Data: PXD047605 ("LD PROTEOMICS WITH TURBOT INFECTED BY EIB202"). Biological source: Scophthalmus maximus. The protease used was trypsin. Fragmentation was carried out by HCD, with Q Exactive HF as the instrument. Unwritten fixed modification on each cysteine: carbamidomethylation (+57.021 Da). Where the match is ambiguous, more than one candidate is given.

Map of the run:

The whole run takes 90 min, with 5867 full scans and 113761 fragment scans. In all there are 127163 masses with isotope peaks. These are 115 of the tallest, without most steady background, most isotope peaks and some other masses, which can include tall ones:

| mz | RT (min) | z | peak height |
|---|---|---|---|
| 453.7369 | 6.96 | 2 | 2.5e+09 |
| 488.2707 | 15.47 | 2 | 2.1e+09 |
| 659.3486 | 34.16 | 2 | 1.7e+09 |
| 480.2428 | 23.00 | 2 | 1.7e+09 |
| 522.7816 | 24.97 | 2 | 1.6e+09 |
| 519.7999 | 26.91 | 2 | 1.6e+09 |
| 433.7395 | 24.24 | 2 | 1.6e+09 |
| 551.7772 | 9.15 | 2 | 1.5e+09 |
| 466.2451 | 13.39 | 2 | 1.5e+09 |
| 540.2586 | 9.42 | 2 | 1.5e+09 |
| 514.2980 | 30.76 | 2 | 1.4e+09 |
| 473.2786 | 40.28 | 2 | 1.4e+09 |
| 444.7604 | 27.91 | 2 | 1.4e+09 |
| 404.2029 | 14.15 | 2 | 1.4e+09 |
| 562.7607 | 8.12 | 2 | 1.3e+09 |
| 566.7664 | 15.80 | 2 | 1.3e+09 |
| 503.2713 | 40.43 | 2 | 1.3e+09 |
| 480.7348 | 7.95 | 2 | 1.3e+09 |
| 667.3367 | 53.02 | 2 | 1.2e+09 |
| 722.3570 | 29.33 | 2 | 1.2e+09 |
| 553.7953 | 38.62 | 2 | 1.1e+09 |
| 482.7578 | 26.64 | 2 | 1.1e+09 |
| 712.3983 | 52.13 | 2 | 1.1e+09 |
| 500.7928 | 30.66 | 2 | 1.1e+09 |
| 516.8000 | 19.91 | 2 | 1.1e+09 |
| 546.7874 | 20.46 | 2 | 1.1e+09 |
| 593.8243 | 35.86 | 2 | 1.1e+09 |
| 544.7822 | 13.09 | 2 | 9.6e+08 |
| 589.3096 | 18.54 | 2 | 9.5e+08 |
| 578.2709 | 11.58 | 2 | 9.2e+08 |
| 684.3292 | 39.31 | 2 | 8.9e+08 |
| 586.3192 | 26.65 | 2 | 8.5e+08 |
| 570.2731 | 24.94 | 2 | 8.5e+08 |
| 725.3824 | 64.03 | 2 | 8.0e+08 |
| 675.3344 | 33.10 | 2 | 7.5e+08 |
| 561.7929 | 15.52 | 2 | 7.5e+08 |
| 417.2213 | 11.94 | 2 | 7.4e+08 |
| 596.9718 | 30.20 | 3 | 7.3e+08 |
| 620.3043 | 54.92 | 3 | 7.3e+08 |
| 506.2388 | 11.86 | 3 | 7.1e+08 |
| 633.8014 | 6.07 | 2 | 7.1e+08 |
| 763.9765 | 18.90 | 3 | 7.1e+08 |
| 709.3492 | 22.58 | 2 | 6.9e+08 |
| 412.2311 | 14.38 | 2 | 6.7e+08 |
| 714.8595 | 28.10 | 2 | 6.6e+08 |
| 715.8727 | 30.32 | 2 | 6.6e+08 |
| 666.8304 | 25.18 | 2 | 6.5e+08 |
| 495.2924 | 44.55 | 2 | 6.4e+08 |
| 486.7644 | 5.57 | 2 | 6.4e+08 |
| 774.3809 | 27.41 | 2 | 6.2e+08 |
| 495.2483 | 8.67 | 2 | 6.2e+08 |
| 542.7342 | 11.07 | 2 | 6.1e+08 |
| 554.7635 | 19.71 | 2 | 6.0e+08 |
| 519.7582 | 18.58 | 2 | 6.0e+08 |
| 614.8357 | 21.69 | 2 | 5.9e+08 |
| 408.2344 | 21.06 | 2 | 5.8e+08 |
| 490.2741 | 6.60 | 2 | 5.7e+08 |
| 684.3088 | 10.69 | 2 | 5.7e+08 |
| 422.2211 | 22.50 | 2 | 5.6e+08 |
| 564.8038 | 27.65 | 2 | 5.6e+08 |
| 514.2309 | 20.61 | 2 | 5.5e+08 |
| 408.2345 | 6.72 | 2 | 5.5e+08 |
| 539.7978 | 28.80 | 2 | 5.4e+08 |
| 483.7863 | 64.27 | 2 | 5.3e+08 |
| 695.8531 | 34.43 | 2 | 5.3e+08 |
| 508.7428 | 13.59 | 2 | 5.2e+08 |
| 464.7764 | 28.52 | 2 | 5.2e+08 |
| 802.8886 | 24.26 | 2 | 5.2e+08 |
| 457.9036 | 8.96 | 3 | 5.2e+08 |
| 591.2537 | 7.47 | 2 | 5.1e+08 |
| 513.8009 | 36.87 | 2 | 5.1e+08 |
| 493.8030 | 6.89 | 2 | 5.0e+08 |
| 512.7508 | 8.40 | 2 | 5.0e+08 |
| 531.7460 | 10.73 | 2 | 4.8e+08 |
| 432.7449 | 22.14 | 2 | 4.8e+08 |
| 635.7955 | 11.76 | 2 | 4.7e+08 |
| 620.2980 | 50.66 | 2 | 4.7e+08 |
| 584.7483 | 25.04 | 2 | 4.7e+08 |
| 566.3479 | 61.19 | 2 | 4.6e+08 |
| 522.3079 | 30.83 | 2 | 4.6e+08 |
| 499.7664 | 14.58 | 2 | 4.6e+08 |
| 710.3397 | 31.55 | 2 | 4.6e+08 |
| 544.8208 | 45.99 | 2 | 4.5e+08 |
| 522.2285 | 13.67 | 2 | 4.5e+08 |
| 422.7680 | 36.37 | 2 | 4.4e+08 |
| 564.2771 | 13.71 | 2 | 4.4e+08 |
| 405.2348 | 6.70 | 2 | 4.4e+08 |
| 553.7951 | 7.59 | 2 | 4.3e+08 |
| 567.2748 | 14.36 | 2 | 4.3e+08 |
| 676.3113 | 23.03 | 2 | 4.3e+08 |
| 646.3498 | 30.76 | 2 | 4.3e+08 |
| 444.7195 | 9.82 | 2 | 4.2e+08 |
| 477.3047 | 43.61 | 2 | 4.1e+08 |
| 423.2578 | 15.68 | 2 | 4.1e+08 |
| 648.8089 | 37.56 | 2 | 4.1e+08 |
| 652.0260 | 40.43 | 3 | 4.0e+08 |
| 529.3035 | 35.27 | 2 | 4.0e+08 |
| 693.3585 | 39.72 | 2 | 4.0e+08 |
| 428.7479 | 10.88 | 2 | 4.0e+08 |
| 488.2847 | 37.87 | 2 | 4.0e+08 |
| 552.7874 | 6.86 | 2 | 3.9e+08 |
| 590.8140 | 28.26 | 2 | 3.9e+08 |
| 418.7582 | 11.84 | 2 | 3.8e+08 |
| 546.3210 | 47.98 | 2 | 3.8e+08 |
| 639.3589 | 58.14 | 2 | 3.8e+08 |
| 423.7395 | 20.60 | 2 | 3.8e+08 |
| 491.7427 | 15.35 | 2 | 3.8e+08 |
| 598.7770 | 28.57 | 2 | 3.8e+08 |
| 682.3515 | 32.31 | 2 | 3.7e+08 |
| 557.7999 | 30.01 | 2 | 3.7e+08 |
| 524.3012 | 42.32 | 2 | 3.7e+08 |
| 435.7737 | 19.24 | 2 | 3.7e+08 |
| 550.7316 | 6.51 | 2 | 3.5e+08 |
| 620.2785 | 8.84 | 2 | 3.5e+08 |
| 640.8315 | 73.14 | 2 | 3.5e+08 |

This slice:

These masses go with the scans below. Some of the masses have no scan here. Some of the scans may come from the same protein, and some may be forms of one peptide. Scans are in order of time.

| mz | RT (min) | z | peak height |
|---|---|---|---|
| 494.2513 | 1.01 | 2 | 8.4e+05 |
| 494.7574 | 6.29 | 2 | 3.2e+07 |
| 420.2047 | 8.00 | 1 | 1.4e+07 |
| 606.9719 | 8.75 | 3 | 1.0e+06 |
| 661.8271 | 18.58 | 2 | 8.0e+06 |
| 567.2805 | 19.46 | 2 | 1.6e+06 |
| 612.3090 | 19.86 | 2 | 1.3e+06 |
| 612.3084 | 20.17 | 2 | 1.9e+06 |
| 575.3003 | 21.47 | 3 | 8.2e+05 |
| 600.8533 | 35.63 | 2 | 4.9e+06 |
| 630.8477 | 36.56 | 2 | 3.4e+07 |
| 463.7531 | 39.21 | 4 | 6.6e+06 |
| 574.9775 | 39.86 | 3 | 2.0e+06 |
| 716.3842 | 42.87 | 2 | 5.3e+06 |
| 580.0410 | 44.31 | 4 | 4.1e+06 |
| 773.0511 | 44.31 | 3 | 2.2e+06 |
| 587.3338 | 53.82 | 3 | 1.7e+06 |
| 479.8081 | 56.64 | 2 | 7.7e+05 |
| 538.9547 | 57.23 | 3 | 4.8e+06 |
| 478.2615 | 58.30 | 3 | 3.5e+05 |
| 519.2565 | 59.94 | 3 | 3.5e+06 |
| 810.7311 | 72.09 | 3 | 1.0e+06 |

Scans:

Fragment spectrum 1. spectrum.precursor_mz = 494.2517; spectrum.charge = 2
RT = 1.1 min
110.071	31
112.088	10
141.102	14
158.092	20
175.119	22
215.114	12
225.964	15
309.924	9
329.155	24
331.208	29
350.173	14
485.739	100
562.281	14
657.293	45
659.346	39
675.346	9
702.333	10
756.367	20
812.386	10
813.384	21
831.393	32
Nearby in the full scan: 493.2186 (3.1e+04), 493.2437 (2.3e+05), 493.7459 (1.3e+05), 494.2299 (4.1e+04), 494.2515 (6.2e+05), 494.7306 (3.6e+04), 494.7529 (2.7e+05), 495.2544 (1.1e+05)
Top hit: RGDAQEVGR [0.99]
Protein: Alpha-mannosidase (SMAX5B_006864, A0A2U9CEX6)
Identified fragments: 175.119: y1 | 331.208: y3 | 659.346: y6 | 831.393: y8 | 329.155: b3 | 657.293: b6 | 756.367: b7 | 813.384: b8 | 158.092: y1-NH3 | 215.114: y2-NH3 | 485.739: precursor-NH3++ | 112.088: imm(R-NH3)

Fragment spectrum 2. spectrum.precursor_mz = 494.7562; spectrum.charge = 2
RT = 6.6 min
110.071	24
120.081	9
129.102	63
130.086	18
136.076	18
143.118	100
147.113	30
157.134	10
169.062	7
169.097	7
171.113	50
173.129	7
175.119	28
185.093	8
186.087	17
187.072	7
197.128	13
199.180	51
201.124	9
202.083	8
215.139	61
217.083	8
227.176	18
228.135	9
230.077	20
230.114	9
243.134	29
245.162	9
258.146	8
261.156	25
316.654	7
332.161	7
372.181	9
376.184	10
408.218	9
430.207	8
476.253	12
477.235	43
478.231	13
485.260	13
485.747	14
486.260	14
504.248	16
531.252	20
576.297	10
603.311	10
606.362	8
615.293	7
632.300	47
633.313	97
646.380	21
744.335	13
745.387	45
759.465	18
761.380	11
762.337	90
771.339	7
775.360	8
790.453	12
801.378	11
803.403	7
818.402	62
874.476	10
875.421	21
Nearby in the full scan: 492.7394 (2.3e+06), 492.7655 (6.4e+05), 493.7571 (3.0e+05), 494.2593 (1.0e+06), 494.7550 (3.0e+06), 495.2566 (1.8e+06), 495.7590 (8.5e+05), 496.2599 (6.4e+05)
Top hit: GLGQGVTDNK [0.99]
Protein: Alpha-mannosidase (SMAX5B_006864, A0A2U9CEX6)
Identified fragments: 147.113: y1 | 261.156: y2 | 376.184: y3 | 477.235: y4 | 576.297: y5 | 761.380: y7 | 818.402: y8 | 171.113: b2 | 228.135: b3 | 129.102: y1-H2O | 130.086: y1-NH3 | 801.378: y8-NH3 | 143.118: a2 | 485.747: precursor-H2O++ | 258.146: internal-GVT

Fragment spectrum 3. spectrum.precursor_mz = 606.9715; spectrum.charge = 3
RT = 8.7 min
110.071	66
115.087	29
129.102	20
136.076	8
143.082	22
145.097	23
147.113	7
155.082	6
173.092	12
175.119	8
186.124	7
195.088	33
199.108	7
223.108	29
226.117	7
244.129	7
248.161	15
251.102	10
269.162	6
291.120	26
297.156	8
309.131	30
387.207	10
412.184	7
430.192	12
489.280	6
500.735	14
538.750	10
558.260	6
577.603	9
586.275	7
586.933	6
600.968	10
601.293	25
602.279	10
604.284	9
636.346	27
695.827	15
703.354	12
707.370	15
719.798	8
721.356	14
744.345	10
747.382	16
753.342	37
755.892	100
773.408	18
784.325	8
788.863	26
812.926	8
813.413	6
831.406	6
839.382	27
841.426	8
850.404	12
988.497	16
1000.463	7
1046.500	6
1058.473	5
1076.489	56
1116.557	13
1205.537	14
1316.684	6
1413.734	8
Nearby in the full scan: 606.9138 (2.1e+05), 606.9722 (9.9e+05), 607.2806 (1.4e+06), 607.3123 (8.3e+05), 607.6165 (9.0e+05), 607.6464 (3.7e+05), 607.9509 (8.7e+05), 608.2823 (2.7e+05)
Top hit: HGNPPTVQSQHFQVSR [0.99]
Protein: Alpha-mannosidase (SMAX5B_006864, A0A2U9CEX6)
Identified fragments: 175.119: y1 | 489.280: y4 | 636.346: y5 | 773.408: y6 | 387.207: y6++ | 988.497: y8 | 1116.557: y9 | 1316.684: y11 | 1413.734: y12 | 707.370: y12++ | 755.892: y13++ | 841.426: y15++ | 195.088: b2 | 309.131: b3 | 604.284: b6 | 703.354: b7 | 831.406: b8 | 1046.500: b10 | 747.382: y13-NH3++ | 291.120: b3-H2O | 586.275: b6-H2O | 600.968: precursor-H2O+++ | 601.293: precursor-NH3+++ | 199.108: internal-PT | 110.071: imm(H)

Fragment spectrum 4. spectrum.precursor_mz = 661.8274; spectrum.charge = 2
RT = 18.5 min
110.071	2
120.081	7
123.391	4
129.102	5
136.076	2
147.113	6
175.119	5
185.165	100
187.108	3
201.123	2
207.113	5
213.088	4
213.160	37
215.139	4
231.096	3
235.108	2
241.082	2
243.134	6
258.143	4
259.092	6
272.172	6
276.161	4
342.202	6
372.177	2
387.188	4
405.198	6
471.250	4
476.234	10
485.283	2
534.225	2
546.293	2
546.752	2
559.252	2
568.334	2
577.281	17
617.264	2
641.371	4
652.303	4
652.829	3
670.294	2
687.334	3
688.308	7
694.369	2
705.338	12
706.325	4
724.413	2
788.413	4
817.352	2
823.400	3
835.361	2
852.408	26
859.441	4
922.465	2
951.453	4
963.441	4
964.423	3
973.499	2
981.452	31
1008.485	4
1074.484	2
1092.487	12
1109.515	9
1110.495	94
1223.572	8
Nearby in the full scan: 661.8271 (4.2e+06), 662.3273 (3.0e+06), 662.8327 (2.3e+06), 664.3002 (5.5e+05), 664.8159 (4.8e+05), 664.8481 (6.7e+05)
Top hit: VIEEFQTAEEK [0.99]
Protein: Tropomyosin 1 (TPM1, A0A8D3B1J4)
Identified fragments: 147.113: y1 | 405.198: y3 | 476.234: y4 | 577.281: y5 | 705.338: y6 | 852.408: y7 | 981.452: y8 | 1110.495: y9 | 1223.572: y10 | 213.160: b2 | 342.202: b3 | 471.250: b4 | 129.102: y1-H2O | 258.143: y2-H2O | 387.188: y3-H2O | 687.334: y6-H2O | 688.308: y6-NH3 | 963.441: y8-H2O | 964.423: y8-NH3 | 1092.487: y9-H2O | 546.752: y9-H2O++ | 185.165: a2 | 215.139: internal-IE-CO | 231.096: internal-EE-CO | 241.082: internal-EE-H2O | 243.134: internal-IE | 259.092: internal-EE | 372.177: internal-IEE | 120.081: imm(F)

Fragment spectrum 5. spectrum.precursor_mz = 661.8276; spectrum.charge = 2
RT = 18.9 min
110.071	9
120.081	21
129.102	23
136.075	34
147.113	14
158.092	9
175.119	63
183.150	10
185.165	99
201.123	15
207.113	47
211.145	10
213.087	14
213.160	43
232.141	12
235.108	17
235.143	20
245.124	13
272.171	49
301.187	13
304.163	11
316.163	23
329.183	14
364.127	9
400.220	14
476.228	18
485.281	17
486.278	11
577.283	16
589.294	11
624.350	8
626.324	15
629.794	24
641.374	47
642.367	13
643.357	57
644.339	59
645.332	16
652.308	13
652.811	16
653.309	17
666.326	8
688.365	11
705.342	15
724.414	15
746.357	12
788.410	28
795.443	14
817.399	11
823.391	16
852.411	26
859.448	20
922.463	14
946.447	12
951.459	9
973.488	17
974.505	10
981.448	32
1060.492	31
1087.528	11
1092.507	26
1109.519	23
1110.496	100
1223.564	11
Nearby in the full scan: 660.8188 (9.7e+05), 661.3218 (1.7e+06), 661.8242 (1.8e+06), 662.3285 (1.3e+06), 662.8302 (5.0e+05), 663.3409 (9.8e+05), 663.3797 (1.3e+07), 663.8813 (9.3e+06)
The same precursor as scan 4 and at about the same time. Shared peaks include that scan's b2, y1, y5, y6, y7, y8 and y9.
Top hit: VIEEFQTAEEK [0.99]
Protein: Tropomyosin 1 (TPM1, A0A8D3B1J4)
Identified fragments: 147.113: y1 | 577.283: y5 | 705.342: y6 | 852.411: y7 | 981.448: y8 | 1110.496: y9 | 213.160: b2 | 129.102: y1-H2O | 185.165: a2 | 653.309: precursor-NH3++ | 120.081: imm(F)

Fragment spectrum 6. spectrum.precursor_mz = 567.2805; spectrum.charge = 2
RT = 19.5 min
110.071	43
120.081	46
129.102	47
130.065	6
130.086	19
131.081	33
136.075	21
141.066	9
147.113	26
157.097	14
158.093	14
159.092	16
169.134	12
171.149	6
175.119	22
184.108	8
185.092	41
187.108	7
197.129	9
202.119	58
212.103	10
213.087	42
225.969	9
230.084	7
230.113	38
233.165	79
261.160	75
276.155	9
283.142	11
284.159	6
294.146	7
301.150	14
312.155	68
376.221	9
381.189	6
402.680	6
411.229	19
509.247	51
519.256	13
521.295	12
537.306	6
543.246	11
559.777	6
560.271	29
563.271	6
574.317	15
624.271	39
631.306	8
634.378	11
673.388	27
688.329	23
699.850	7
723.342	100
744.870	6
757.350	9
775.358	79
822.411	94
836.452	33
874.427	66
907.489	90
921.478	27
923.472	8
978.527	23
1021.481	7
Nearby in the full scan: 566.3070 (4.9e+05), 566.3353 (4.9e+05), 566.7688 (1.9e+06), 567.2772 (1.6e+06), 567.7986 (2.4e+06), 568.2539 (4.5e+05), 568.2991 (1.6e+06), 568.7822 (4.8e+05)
Top hit: DPVVVDYGNR [0.99]
Protein: Alpha-mannosidase (SMAX5B_006864, A0A2U9CEX6)
Identified fragments: 175.119: y1 | 509.247: y4 | 624.271: y5 | 723.342: y6 | 822.411: y7 | 921.478: y8 | 213.087: b2 | 312.155: b3 | 158.093: y1-NH3 | 294.146: b3-H2O | 185.092: a2 | 284.159: a3 | 136.075: imm(Y)

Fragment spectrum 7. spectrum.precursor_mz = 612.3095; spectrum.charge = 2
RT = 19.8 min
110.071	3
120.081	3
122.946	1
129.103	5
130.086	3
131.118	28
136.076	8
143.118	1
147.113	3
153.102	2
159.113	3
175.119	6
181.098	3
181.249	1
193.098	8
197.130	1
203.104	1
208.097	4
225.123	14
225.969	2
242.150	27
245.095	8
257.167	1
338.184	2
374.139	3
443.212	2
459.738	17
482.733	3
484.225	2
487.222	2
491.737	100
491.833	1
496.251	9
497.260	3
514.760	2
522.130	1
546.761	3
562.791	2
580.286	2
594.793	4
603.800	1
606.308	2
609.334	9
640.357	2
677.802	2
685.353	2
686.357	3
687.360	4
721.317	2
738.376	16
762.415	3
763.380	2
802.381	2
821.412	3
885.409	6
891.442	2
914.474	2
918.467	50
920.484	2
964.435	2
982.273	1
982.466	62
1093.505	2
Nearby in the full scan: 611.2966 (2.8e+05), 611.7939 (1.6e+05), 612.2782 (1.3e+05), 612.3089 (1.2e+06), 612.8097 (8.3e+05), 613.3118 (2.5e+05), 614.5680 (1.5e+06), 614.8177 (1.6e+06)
Top hit: LQPM(+15.99)EISAYR [0.99]
Protein: Alpha-mannosidase (SMAX5B_006864, A0A2U9CEX6)
Identified fragments: 175.119: y1 | 338.184: y2 | 496.251: y4 | 609.334: y5 | 738.376: y6 | 885.409: y7 | 443.212: y7++ | 982.466: y8 | 491.737: y8++ | 242.150: b2 | 821.412: y7-CH4SO | 918.467: y8-CH4SO | 459.738: y8-CH4SO++ | 482.733: y8-H2O++ | 1093.505: y9-NH3 | 546.761: y9-H2O++ | 225.123: b2-NH3 | 603.800: precursor-NH3++ | 245.095: internal-PM(+15.99) | 374.139: internal-PM(+15.99)E | 487.222: internal-PM(+15.99)EI | 136.076: imm(Y)

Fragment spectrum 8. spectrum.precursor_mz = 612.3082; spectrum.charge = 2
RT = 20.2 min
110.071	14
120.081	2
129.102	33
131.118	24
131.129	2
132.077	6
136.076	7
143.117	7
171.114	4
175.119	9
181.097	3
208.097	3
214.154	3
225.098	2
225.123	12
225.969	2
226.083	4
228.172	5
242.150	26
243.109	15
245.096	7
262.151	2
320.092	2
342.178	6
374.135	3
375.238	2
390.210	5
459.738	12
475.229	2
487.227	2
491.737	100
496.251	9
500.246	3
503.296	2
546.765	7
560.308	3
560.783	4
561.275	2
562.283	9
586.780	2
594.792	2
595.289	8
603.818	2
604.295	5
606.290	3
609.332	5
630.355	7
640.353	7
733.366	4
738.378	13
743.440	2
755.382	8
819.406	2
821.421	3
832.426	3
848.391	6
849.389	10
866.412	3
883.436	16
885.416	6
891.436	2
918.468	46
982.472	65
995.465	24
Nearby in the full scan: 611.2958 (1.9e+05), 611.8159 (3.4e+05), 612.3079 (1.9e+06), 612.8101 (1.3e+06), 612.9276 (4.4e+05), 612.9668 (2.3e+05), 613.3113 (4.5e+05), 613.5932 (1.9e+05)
The same precursor as scan 7 and at about the same time. Recurring here: scan 7's b2, y1, y4, y5, y6, y7, y8 and y8++.
Top hit: LQPM(+15.99)EISAYR [0.99]
Protein: Alpha-mannosidase (SMAX5B_006864, A0A2U9CEX6)
Identified fragments: 175.119: y1 | 496.251: y4 | 609.332: y5 | 738.378: y6 | 885.416: y7 | 982.472: y8 | 491.737: y8++ | 242.150: b2 | 821.421: y7-CH4SO | 918.468: y8-CH4SO | 459.738: y8-CH4SO++ | 546.765: y9-H2O++ | 225.123: b2-NH3 | 214.154: a2 | 245.096: internal-PM(+15.99) | 374.135: internal-PM(+15.99)E | 136.076: imm(Y)

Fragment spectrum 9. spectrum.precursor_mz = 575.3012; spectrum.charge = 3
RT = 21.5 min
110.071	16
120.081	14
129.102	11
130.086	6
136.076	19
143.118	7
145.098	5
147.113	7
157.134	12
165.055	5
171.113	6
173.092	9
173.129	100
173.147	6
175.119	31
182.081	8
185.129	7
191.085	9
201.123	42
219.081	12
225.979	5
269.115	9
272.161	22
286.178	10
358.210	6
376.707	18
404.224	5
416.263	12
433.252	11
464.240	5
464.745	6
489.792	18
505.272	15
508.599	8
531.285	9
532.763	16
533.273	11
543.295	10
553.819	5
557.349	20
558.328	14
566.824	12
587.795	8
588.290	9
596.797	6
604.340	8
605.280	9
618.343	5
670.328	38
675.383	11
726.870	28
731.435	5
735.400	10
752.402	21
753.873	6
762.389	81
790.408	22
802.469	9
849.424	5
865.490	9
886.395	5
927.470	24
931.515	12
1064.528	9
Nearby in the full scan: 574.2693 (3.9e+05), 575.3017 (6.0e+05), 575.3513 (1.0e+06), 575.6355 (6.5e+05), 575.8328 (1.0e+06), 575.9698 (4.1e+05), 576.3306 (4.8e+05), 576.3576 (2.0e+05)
Top hit: SLALFQHHDAVTGTAR [0.99]
Protein: Alpha-mannosidase (SMAX5B_006864, A0A2U9CEX6)
Identified fragments: 175.119: y1 | 404.224: y4 | 505.272: y5 | 604.340: y6 | 675.383: y7 | 790.408: y8 | 927.470: y9 | 464.240: y9++ | 1064.528: y10 | 532.763: y10++ | 596.797: y11++ | 670.328: y12++ | 726.870: y13++ | 762.389: y14++ | 508.599: y14+++ | 201.123: b2 | 272.161: b3 | 587.795: y11-H2O++ | 588.290: y11-NH3++ | 753.873: y14-NH3++ | 173.129: a2 | 143.118: internal-AV-CO | 145.098: internal-TA-CO | 157.134: internal-LA-CO | 171.113: internal-AV | 173.092: internal-TA | 185.129: internal-LA | 110.071: imm(H) | 120.081: imm(F) | 464.745: y9++ isotope

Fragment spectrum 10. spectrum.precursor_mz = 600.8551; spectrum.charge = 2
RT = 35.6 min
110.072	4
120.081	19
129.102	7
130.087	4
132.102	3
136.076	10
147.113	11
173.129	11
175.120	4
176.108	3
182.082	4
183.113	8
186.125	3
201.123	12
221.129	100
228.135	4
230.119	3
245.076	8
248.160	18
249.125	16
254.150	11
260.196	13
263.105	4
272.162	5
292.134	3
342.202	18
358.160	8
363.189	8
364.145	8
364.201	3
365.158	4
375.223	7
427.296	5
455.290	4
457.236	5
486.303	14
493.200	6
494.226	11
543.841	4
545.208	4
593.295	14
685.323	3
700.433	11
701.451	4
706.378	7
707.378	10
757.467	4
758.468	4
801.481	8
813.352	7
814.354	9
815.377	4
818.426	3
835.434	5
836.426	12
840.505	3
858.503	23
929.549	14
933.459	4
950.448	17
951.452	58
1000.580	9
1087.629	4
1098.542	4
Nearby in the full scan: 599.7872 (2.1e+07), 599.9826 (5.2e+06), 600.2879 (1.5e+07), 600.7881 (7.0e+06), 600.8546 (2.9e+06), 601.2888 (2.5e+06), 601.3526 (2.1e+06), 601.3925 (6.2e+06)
Top hit: LSAAGTTLPTLR [0.90]
Protein: Alpha-mannosidase (SMAX5B_006864, A0A2U9CEX6)
Identified fragments: 175.120: y1 | 486.303: y4 | 700.433: y6 | 801.481: y7 | 858.503: y8 | 929.549: y9 | 1000.580: y10 | 1087.629: y11 | 201.123: b2 | 272.162: b3 | 342.202: y6-NH3++ | 840.505: y8-H2O | 183.113: b2-H2O | 254.150: b3-H2O | 173.129: a2
Probable co-eluting peptide: TFDEIVMDTK [z=2] - 147.113: y1 | 248.160: y2 | 249.125: b2 | 363.189: y3 | 494.226: y4 | 593.295: y5 | 706.378: y6 | 950.448: y8

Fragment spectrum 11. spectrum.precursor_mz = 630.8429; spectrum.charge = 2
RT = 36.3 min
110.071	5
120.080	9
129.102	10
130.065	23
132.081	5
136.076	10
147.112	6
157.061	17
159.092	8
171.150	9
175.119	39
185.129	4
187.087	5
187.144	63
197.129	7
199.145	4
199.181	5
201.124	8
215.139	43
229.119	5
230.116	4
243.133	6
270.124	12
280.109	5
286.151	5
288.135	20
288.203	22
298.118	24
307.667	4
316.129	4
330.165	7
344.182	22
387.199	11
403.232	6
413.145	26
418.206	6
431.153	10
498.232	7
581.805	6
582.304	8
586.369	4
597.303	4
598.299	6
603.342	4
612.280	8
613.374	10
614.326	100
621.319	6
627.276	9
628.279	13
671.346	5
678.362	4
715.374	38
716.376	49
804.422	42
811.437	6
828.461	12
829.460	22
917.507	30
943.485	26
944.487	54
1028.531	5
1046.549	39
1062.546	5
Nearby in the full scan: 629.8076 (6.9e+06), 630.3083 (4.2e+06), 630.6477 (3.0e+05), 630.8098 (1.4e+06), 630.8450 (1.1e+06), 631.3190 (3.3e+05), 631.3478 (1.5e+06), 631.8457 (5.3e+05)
Top hit: TLEISNTVDIR [0.99]
Protein: Alpha-mannosidase (SMAX5B_006864, A0A2U9CEX6)
Identified fragments: 175.119: y1 | 288.203: y2 | 403.232: y3 | 603.342: y5 | 804.422: y7 | 917.507: y8 | 1046.549: y9 | 215.139: b2 | 344.182: b3 | 1028.531: y9-H2O | 197.129: b2-H2O | 187.144: a2 | 330.165: internal-EIS
Probable co-eluting peptide: EWDLTPVQDR [z=2] - 316.129: b2 | 418.206: y3 | 614.326: y5 | 715.374: y6 | 828.461: y7 | 943.485: y8

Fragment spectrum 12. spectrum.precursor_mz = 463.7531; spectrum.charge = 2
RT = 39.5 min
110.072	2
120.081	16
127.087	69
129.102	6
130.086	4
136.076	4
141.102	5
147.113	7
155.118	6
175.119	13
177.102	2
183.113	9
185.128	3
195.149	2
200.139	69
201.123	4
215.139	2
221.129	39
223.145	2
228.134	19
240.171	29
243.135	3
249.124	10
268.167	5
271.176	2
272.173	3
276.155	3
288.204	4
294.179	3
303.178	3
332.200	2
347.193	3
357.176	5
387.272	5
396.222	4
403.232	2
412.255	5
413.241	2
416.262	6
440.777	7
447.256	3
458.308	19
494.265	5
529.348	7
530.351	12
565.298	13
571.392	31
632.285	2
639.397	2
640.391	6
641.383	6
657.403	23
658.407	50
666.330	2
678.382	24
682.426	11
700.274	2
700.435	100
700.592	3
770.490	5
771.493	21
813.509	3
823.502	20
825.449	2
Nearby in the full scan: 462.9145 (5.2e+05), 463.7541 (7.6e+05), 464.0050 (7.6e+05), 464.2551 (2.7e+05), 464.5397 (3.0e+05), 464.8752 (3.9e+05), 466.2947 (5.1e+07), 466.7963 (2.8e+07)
Top hit: TFLAFAEK [0.99]
Protein: exo-alpha-sialidase (SMAX5B_004198, A0A2U9B841)
Identified fragments: 147.113: y1 | 276.155: y2 | 347.193: y3 | 494.265: y4 | 565.298: y5 | 678.382: y6 | 825.449: y7 | 249.124: b2 | 129.102: y1-H2O | 130.086: y1-NH3 | 221.129: a2 | 120.081: imm(F)
Probable co-eluting peptide: NIELAVIR [z=2] - 175.119: y1 | 228.134: b2 | 288.204: y2 | 357.176: b3 | 387.272: y3 | 458.308: y4 | 571.392: y5 | 700.435: y6

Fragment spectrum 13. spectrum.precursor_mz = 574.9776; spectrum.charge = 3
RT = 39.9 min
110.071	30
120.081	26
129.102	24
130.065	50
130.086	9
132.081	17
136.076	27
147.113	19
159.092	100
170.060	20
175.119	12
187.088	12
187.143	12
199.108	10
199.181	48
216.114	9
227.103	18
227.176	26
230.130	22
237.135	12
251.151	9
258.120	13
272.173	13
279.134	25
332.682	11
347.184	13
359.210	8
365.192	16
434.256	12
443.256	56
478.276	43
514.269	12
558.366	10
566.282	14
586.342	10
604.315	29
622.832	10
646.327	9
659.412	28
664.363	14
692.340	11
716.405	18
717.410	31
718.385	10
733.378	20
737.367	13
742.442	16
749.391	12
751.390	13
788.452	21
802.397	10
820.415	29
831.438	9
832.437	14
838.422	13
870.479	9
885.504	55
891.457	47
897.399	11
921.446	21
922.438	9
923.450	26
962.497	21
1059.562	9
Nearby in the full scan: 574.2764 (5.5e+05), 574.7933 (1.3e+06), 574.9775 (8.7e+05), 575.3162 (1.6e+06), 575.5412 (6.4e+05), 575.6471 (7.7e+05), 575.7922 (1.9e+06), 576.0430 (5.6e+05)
Top hit: HVQIWSSPETGLLQK [0.99]
Protein: Alpha-mannosidase (SMAX5B_006864, A0A2U9CEX6)
Identified fragments: 147.113: y1 | 558.366: y5 | 659.412: y6 | 788.452: y7 | 885.504: y8 | 443.256: y8++ | 1059.562: y10 | 237.135: b2 | 365.192: b3 | 478.276: b4 | 664.363: b5 | 332.682: b5++ | 751.390: b6 | 838.422: b7 | 129.102: y1-H2O | 130.086: y1-NH3 | 347.184: b3-H2O | 733.378: b6-H2O | 820.415: b7-H2O | 199.108: internal-PE-CO | 199.181: internal-LL-CO | 227.103: internal-PE | 227.176: internal-LL | 110.071: imm(H) | 159.092: imm(W)

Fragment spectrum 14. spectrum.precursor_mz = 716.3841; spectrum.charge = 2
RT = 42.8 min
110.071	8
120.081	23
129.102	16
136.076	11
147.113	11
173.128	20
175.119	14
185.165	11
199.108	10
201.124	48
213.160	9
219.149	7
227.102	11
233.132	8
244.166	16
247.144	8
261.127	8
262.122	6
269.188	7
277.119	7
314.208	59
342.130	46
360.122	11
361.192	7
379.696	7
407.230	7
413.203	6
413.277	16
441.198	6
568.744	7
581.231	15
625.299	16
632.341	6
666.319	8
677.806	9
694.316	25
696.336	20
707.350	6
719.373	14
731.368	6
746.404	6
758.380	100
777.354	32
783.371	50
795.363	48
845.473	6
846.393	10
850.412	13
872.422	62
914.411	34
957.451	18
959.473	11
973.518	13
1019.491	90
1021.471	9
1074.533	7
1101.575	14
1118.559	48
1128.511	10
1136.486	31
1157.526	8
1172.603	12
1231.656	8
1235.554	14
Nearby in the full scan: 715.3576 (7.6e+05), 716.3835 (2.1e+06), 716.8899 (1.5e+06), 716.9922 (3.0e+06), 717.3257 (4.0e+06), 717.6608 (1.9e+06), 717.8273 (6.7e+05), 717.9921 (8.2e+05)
Top hit: SLIVFNPTEQQR [0.99]
Protein: Alpha-mannosidase (SMAX5B_006864, A0A2U9CEX6)
Identified fragments: 175.119: y1 | 758.380: y6 | 379.696: y6++ | 872.422: y7 | 1019.491: y8 | 1118.559: y9 | 201.124: b2 | 314.208: b3 | 413.277: b4 | 173.128: a2 | 185.165: internal-IV-CO | 199.108: internal-PT | 213.160: internal-IV | 219.149: internal-VF-CO | 247.144: internal-VF | 120.081: imm(F)
Probable co-eluting peptide: AAHGDEITPEDVMSAAM(+15.99)YPK [z=3] - 147.113: y1 | 244.166: y2 | 407.230: y3 | 581.231: b6 | 625.299: y5 | 694.316: b7 | 696.336: y6 | 783.371: y7 | 795.363: b8 | 914.411: y8 | 1128.511: y10 | 1136.486: b11 | 1235.554: b12

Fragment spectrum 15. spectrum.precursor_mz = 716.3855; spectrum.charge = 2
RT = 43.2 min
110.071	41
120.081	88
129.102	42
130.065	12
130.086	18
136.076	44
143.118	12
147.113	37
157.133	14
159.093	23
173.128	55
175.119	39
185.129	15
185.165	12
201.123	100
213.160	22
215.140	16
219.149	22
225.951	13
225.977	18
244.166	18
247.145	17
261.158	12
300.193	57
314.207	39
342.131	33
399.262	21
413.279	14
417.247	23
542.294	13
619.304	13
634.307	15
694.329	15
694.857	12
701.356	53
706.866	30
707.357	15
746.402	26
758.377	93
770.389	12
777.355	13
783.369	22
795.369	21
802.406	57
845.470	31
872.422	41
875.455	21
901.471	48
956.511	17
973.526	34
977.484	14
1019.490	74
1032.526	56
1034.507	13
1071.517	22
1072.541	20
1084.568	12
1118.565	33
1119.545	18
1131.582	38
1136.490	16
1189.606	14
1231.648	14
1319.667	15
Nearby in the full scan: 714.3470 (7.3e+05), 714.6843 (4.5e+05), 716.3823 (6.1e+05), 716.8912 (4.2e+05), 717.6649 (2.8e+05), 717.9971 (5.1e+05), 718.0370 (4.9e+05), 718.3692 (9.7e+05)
The same precursor as scan 14 and at about the same time. Shared peaks include that scan's b2, b3, b4, y1, y6, y7, y8 and y9.
Top hit: SLIVFNPTEQQR [0.99]
Protein: Alpha-mannosidase (SMAX5B_006864, A0A2U9CEX6)
Identified fragments: 175.119: y1 | 758.377: y6 | 872.422: y7 | 1019.490: y8 | 1118.565: y9 | 1231.648: y10 | 201.123: b2 | 314.207: b3 | 413.279: b4 | 173.128: a2 | 120.081: imm(F)

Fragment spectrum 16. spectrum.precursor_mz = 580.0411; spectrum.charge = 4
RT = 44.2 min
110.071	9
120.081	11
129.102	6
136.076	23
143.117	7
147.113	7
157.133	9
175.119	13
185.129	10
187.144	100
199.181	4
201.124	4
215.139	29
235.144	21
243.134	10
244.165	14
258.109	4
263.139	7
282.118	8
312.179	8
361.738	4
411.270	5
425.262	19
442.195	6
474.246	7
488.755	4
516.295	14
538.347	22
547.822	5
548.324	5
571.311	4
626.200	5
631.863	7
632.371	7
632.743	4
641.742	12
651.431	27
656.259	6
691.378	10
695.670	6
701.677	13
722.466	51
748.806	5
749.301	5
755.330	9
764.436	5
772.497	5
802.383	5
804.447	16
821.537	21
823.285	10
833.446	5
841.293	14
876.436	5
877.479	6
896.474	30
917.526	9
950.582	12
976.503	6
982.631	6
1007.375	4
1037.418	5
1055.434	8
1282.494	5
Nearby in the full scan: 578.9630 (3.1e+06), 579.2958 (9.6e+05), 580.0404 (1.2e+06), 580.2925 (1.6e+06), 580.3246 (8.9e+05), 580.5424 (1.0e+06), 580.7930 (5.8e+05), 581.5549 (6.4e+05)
Top hit: TLEDDHEAGSPSQEVALILHR [0.99]
Protein: Alpha-mannosidase (SMAX5B_006864, A0A2U9CEX6)
Identified fragments: 175.119: y1 | 312.179: y2 | 425.262: y3 | 538.347: y4 | 651.431: y5 | 722.466: y6 | 361.738: y6++ | 821.537: y7 | 411.270: y7++ | 950.582: y8 | 631.863: y11++ | 701.677: y19+++ | 215.139: b2 | 1055.434: b10 | 748.806: b14++ | 1037.418: b10-H2O | 187.144: a2 | 157.133: internal-AL-CO | 185.129: internal-AL | 243.134: internal-LE | 258.109: internal-QE | 442.195: internal-PSQE | 110.071: imm(H) | 749.301: b14++ isotope

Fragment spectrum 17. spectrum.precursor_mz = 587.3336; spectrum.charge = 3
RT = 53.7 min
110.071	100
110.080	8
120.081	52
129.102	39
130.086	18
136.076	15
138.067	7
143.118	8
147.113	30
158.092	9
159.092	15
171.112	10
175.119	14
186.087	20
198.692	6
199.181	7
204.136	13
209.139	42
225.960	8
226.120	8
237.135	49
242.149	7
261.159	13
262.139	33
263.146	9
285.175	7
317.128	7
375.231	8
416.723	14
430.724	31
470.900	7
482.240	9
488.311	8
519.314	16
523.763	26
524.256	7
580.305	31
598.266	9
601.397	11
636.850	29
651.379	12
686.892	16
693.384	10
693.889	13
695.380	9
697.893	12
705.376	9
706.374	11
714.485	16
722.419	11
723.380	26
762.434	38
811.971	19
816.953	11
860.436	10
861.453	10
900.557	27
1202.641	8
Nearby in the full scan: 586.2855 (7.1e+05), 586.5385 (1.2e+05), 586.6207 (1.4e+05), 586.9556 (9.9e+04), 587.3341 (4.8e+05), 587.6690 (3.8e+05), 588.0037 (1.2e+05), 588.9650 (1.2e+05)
Top hit: HVLQSSAHWLLLLDK [0.99]
Protein: Alpha-mannosidase (SMAX5B_006864, A0A2U9CEX6)
Identified fragments: 147.113: y1 | 262.139: y2 | 375.231: y3 | 488.311: y4 | 601.397: y5 | 714.485: y6 | 900.557: y7 | 519.314: y8++ | 762.434: y13++ | 811.971: y14++ | 237.135: b2 | 723.380: b7 | 860.436: b8 | 430.724: b8++ | 523.763: b9++ | 580.305: b10++ | 636.850: b11++ | 693.384: b12++ | 129.102: y1-H2O | 130.086: y1-NH3 | 705.376: b7-H2O | 209.139: a2 | 695.380: a7 | 242.149: internal-LQ | 110.071: imm(H) | 159.092: imm(W) | 693.889: b12++ isotope

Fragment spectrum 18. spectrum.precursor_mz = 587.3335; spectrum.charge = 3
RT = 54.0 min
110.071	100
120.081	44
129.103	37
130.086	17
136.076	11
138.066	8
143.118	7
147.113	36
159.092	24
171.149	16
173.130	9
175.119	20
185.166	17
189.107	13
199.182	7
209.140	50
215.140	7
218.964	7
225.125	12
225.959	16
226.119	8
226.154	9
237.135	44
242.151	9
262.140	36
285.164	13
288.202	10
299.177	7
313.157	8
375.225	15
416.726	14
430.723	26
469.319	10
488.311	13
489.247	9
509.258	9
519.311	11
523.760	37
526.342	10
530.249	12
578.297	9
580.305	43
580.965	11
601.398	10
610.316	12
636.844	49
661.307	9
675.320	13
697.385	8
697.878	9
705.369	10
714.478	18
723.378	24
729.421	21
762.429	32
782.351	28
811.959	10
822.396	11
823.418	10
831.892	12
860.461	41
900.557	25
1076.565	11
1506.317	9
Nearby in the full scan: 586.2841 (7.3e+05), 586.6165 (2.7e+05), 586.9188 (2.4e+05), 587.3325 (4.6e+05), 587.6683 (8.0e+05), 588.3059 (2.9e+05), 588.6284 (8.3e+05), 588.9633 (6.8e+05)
The same precursor as scan 17 and at about the same time. Shared peaks include scan 17's y3, y4, y5, y6, y7, y8++, y13++ and y14++.
Top hit: HVLQSSAHWLLLLDK [0.99]
Protein: Alpha-mannosidase (SMAX5B_006864, A0A2U9CEX6)
Identified fragments: 147.113: y1 | 262.140: y2 | 375.225: y3 | 488.311: y4 | 601.398: y5 | 714.478: y6 | 900.557: y7 | 519.311: y8++ | 762.429: y13++ | 811.959: y14++ | 237.135: b2 | 723.378: b7 | 430.723: b8++ | 523.760: b9++ | 580.305: b10++ | 636.844: b11++ | 129.103: y1-H2O | 130.086: y1-NH3 | 697.385: y12-NH3++ | 705.369: b7-H2O | 209.140: a2 | 242.151: internal-LQ | 526.342: internal-WLLL | 110.071: imm(H) | 159.092: imm(W)

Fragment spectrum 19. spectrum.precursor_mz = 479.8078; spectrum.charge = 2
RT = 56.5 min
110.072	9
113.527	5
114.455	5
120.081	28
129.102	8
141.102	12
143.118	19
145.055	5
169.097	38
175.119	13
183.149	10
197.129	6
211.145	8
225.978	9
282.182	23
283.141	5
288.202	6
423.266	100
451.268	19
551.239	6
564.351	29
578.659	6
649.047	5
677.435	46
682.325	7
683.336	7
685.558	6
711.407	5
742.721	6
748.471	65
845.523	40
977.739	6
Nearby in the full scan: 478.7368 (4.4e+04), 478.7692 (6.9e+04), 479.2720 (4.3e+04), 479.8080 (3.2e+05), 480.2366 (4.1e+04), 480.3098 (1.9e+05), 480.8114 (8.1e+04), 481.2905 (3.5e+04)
Top hit: IPALLYLR [0.99]
Protein: exo-alpha-sialidase (SMAX5B_004198, A0A2U9B841)
Identified fragments: 175.119: y1 | 288.202: y2 | 451.268: y3 | 564.351: y4 | 677.435: y5 | 748.471: y6 | 845.523: y7 | 423.266: y7++ | 211.145: b2 | 282.182: b3 | 183.149: a2 | 141.102: internal-PA-CO | 169.097: internal-PA

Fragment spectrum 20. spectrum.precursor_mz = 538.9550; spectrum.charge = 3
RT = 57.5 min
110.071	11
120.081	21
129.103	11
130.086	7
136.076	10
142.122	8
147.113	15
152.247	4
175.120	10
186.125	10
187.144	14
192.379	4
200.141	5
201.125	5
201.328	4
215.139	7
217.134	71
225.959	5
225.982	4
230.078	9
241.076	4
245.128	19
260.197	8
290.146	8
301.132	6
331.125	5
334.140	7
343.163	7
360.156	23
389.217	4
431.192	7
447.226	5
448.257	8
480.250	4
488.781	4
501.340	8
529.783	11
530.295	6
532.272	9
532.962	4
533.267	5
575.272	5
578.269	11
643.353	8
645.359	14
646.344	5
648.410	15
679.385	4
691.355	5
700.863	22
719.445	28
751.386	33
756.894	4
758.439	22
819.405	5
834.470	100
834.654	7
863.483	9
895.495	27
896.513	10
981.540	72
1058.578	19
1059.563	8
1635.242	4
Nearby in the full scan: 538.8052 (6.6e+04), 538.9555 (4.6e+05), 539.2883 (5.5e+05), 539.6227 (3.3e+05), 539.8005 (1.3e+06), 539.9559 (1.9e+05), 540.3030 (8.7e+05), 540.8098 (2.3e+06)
Top hit: LTDNLYHLLLEDR [0.99]
Protein: Alpha-mannosidase (SMAX5B_006864, A0A2U9CEX6)
Identified fragments: 175.120: y1 | 290.146: y2 | 532.272: y4 | 645.359: y5 | 758.439: y6 | 895.495: y7 | 448.257: y7++ | 1058.578: y8 | 529.783: y8++ | 643.353: y10++ | 700.863: y11++ | 751.386: y12++ | 215.139: b2 | 187.144: a2 | 331.125: internal-TDN | 343.163: internal-DNL | 110.071: imm(H) | 136.076: imm(Y)

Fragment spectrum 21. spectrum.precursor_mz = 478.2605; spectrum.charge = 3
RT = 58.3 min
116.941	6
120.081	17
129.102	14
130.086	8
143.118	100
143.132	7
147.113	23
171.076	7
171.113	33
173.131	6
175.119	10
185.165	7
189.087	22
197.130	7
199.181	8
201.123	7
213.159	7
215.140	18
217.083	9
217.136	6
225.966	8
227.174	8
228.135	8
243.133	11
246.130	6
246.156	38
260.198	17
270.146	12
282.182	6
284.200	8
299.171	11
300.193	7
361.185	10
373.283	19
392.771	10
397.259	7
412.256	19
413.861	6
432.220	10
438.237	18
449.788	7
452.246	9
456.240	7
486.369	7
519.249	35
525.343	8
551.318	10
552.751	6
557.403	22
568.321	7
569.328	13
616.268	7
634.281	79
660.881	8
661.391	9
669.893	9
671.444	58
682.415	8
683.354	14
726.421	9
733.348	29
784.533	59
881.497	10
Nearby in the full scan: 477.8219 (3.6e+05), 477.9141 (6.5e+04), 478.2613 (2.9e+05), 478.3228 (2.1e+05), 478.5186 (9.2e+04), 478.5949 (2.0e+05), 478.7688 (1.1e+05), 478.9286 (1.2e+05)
Top hit: TSVISVLVDSADAR [0.99]
Protein: Alpha-mannosidase (SMAX5B_006864, A0A2U9CEX6)
Identified fragments: 175.119: y1 | 246.156: y2 | 361.185: y3 | 432.220: y4 | 519.249: y5 | 634.281: y6 | 733.348: y7 | 189.087: b2 | 616.268: y6-H2O | 171.076: b2-H2O | 270.146: b3-H2O | 569.328: b6-H2O | 682.415: b7-H2O | 282.182: internal-SVI-H2O | 300.193: internal-SVI
Probable co-eluting peptide: GLLNAIIIK [z=2] - 147.113: y1 | 171.113: b2 | 260.198: y2 | 284.200: b3 | 373.283: y3 | 486.369: y4 | 557.403: y5 | 671.444: y6 | 784.533: y7

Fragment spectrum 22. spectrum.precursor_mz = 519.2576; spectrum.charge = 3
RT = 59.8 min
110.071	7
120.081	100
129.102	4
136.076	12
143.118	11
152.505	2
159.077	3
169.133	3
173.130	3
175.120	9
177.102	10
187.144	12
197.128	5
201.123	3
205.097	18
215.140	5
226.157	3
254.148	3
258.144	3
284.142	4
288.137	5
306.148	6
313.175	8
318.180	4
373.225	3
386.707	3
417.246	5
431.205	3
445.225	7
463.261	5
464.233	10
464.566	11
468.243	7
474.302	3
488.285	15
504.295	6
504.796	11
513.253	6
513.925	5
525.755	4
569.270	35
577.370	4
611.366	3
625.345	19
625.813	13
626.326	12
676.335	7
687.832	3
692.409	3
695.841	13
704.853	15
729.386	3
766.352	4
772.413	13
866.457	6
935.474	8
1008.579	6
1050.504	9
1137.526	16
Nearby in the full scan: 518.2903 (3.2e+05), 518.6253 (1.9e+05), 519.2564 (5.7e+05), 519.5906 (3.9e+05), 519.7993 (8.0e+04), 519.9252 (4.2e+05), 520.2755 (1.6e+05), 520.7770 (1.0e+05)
Top hit: FGTLSDYFHALER [0.99]
Protein: Alpha-mannosidase (SMAX5B_006864, A0A2U9CEX6)
Identified fragments: 175.120: y1 | 417.246: y3 | 488.285: y4 | 625.345: y5 | 313.175: y5++ | 772.413: y6 | 386.707: y6++ | 935.474: y7 | 468.243: y7++ | 1050.504: y8 | 525.755: y8++ | 1137.526: y9 | 569.270: y9++ | 625.813: y10++ | 676.335: y11++ | 704.853: y12++ | 205.097: b2 | 306.148: b3 | 695.841: y12-H2O++ | 288.137: b3-H2O | 766.352: b7-H2O | 177.102: a2 | 513.253: precursor-H2O+++ | 159.077: internal-GT | 173.130: internal-LS-CO | 187.144: internal-TL-CO | 197.128: internal-TL-H2O | 201.123: internal-LS | 215.140: internal-TL | 110.071: imm(H) | 120.081: imm(F) | 136.076: imm(Y)

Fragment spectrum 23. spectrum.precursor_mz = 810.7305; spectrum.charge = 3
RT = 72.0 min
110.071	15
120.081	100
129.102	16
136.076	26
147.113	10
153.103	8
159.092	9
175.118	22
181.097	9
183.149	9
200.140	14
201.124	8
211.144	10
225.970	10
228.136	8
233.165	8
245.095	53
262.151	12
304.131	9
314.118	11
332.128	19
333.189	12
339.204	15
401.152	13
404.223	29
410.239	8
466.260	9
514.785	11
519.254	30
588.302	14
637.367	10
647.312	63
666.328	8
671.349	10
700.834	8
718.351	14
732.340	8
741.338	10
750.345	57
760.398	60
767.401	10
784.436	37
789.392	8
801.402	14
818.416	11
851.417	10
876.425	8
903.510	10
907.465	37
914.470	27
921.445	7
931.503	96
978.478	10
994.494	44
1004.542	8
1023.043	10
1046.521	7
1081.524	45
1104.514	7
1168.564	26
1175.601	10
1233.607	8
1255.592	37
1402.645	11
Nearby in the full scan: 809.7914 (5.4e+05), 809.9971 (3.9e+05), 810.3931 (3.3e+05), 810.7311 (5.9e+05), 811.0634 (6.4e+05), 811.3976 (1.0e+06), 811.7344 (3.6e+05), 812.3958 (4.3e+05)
Top hit: LPLQANFFPM(+15.99)SSSSFLQDAASR [0.98]
Protein: Alpha-mannosidase (SMAX5B_006864, A0A2U9CEX6)
Identified fragments: 175.118: y1 | 262.151: y2 | 333.189: y3 | 404.223: y4 | 519.254: y5 | 647.312: y6 | 760.398: y7 | 907.465: y8 | 994.494: y9 | 1081.524: y10 | 1168.564: y11 | 1255.592: y12 | 750.345: y14++ | 211.144: b2 | 637.367: b6 | 784.436: b7 | 931.503: b8 | 1175.601: b10 | 741.338: y14-H2O++ | 767.401: b7-NH3 | 914.470: b8-NH3 | 183.149: a2 | 903.510: a8 | 245.095: internal-PM(+15.99) | 314.118: internal-PM(+15.99)S-H2O | 332.128: internal-PM(+15.99)S | 339.204: internal-PLQ | 410.239: internal-PLQA | 671.349: internal-PLQANF | 120.081: imm(F)

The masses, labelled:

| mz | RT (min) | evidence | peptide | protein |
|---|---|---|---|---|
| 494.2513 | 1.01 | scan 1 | RGDAQEVGR | Alpha-mannosidase (A0A2U9CEX6) |
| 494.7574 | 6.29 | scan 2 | GLGQGVTDNK | Alpha-mannosidase (A0A2U9CEX6) |
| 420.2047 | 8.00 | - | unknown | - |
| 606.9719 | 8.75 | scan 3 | HGNPPTVQSQHFQVSR | Alpha-mannosidase (A0A2U9CEX6) |
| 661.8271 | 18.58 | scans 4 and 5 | VIEEFQTAEEK | TPM1 |
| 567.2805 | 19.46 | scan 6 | DPVVVDYGNR | Alpha-mannosidase (A0A2U9CEX6) |
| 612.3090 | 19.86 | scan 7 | LQPM(+15.99)EISAYR | Alpha-mannosidase (A0A2U9CEX6) |
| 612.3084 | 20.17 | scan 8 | LQPM(+15.99)EISAYR | Alpha-mannosidase (A0A2U9CEX6) |
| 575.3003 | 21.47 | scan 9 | SLALFQHHDAVTGTAR | Alpha-mannosidase (A0A2U9CEX6) |
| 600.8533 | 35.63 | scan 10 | LSAAGTTLPTLR | Alpha-mannosidase (A0A2U9CEX6) |
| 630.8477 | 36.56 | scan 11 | TLEISNTVDIR | Alpha-mannosidase (A0A2U9CEX6) |
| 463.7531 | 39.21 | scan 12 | TFLAFAEK | exo-alpha-sialidase (A0A2U9B841) |
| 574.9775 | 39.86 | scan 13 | HVQIWSSPETGLLQK | Alpha-mannosidase (A0A2U9CEX6) |
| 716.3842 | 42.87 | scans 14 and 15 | SLIVFNPTEQQR | Alpha-mannosidase (A0A2U9CEX6) |
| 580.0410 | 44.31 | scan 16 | TLEDDHEAGSPSQEVALILHR | Alpha-mannosidase (A0A2U9CEX6) |
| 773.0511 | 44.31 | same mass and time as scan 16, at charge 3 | TLEDDHEAGSPSQEVALILHR | Alpha-mannosidase (A0A2U9CEX6) |
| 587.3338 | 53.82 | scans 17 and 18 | HVLQSSAHWLLLLDK | Alpha-mannosidase (A0A2U9CEX6) |
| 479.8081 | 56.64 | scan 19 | IPALLYLR | exo-alpha-sialidase (A0A2U9B841) |
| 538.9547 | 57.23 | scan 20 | LTDNLYHLLLEDR | Alpha-mannosidase (A0A2U9CEX6) |
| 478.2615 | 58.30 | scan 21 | TSVISVLVDSADAR | Alpha-mannosidase (A0A2U9CEX6) |
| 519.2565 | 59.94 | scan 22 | FGTLSDYFHALER | Alpha-mannosidase (A0A2U9CEX6) |
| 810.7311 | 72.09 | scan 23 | LPLQANFFPM(+15.99)SSSSFLQDAASR | Alpha-mannosidase (A0A2U9CEX6) |

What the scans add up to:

- Scans 1, 2, 3, 6, 7, 8, 9, 10, 11, 13, 14, 15, 16, 17, 18, 20, 21, 22 and 23: 16 peptides of Alpha-mannosidase (SMAX5B_006864, A0A2U9CEX6). These scans cover residues 453-465, 467-478, 555-580, 590-604, 642-667, 732-747, 763-777, 863-873, 912-933, 967-998, 1054-1074 and 1139-1148 of its 1152 residues.
- Scans 12 and 19: 2 peptides of exo-alpha-sialidase (SMAX5B_004198, A0A2U9B841). These scans cover residues 199-206 and 210-217 of its 596 residues.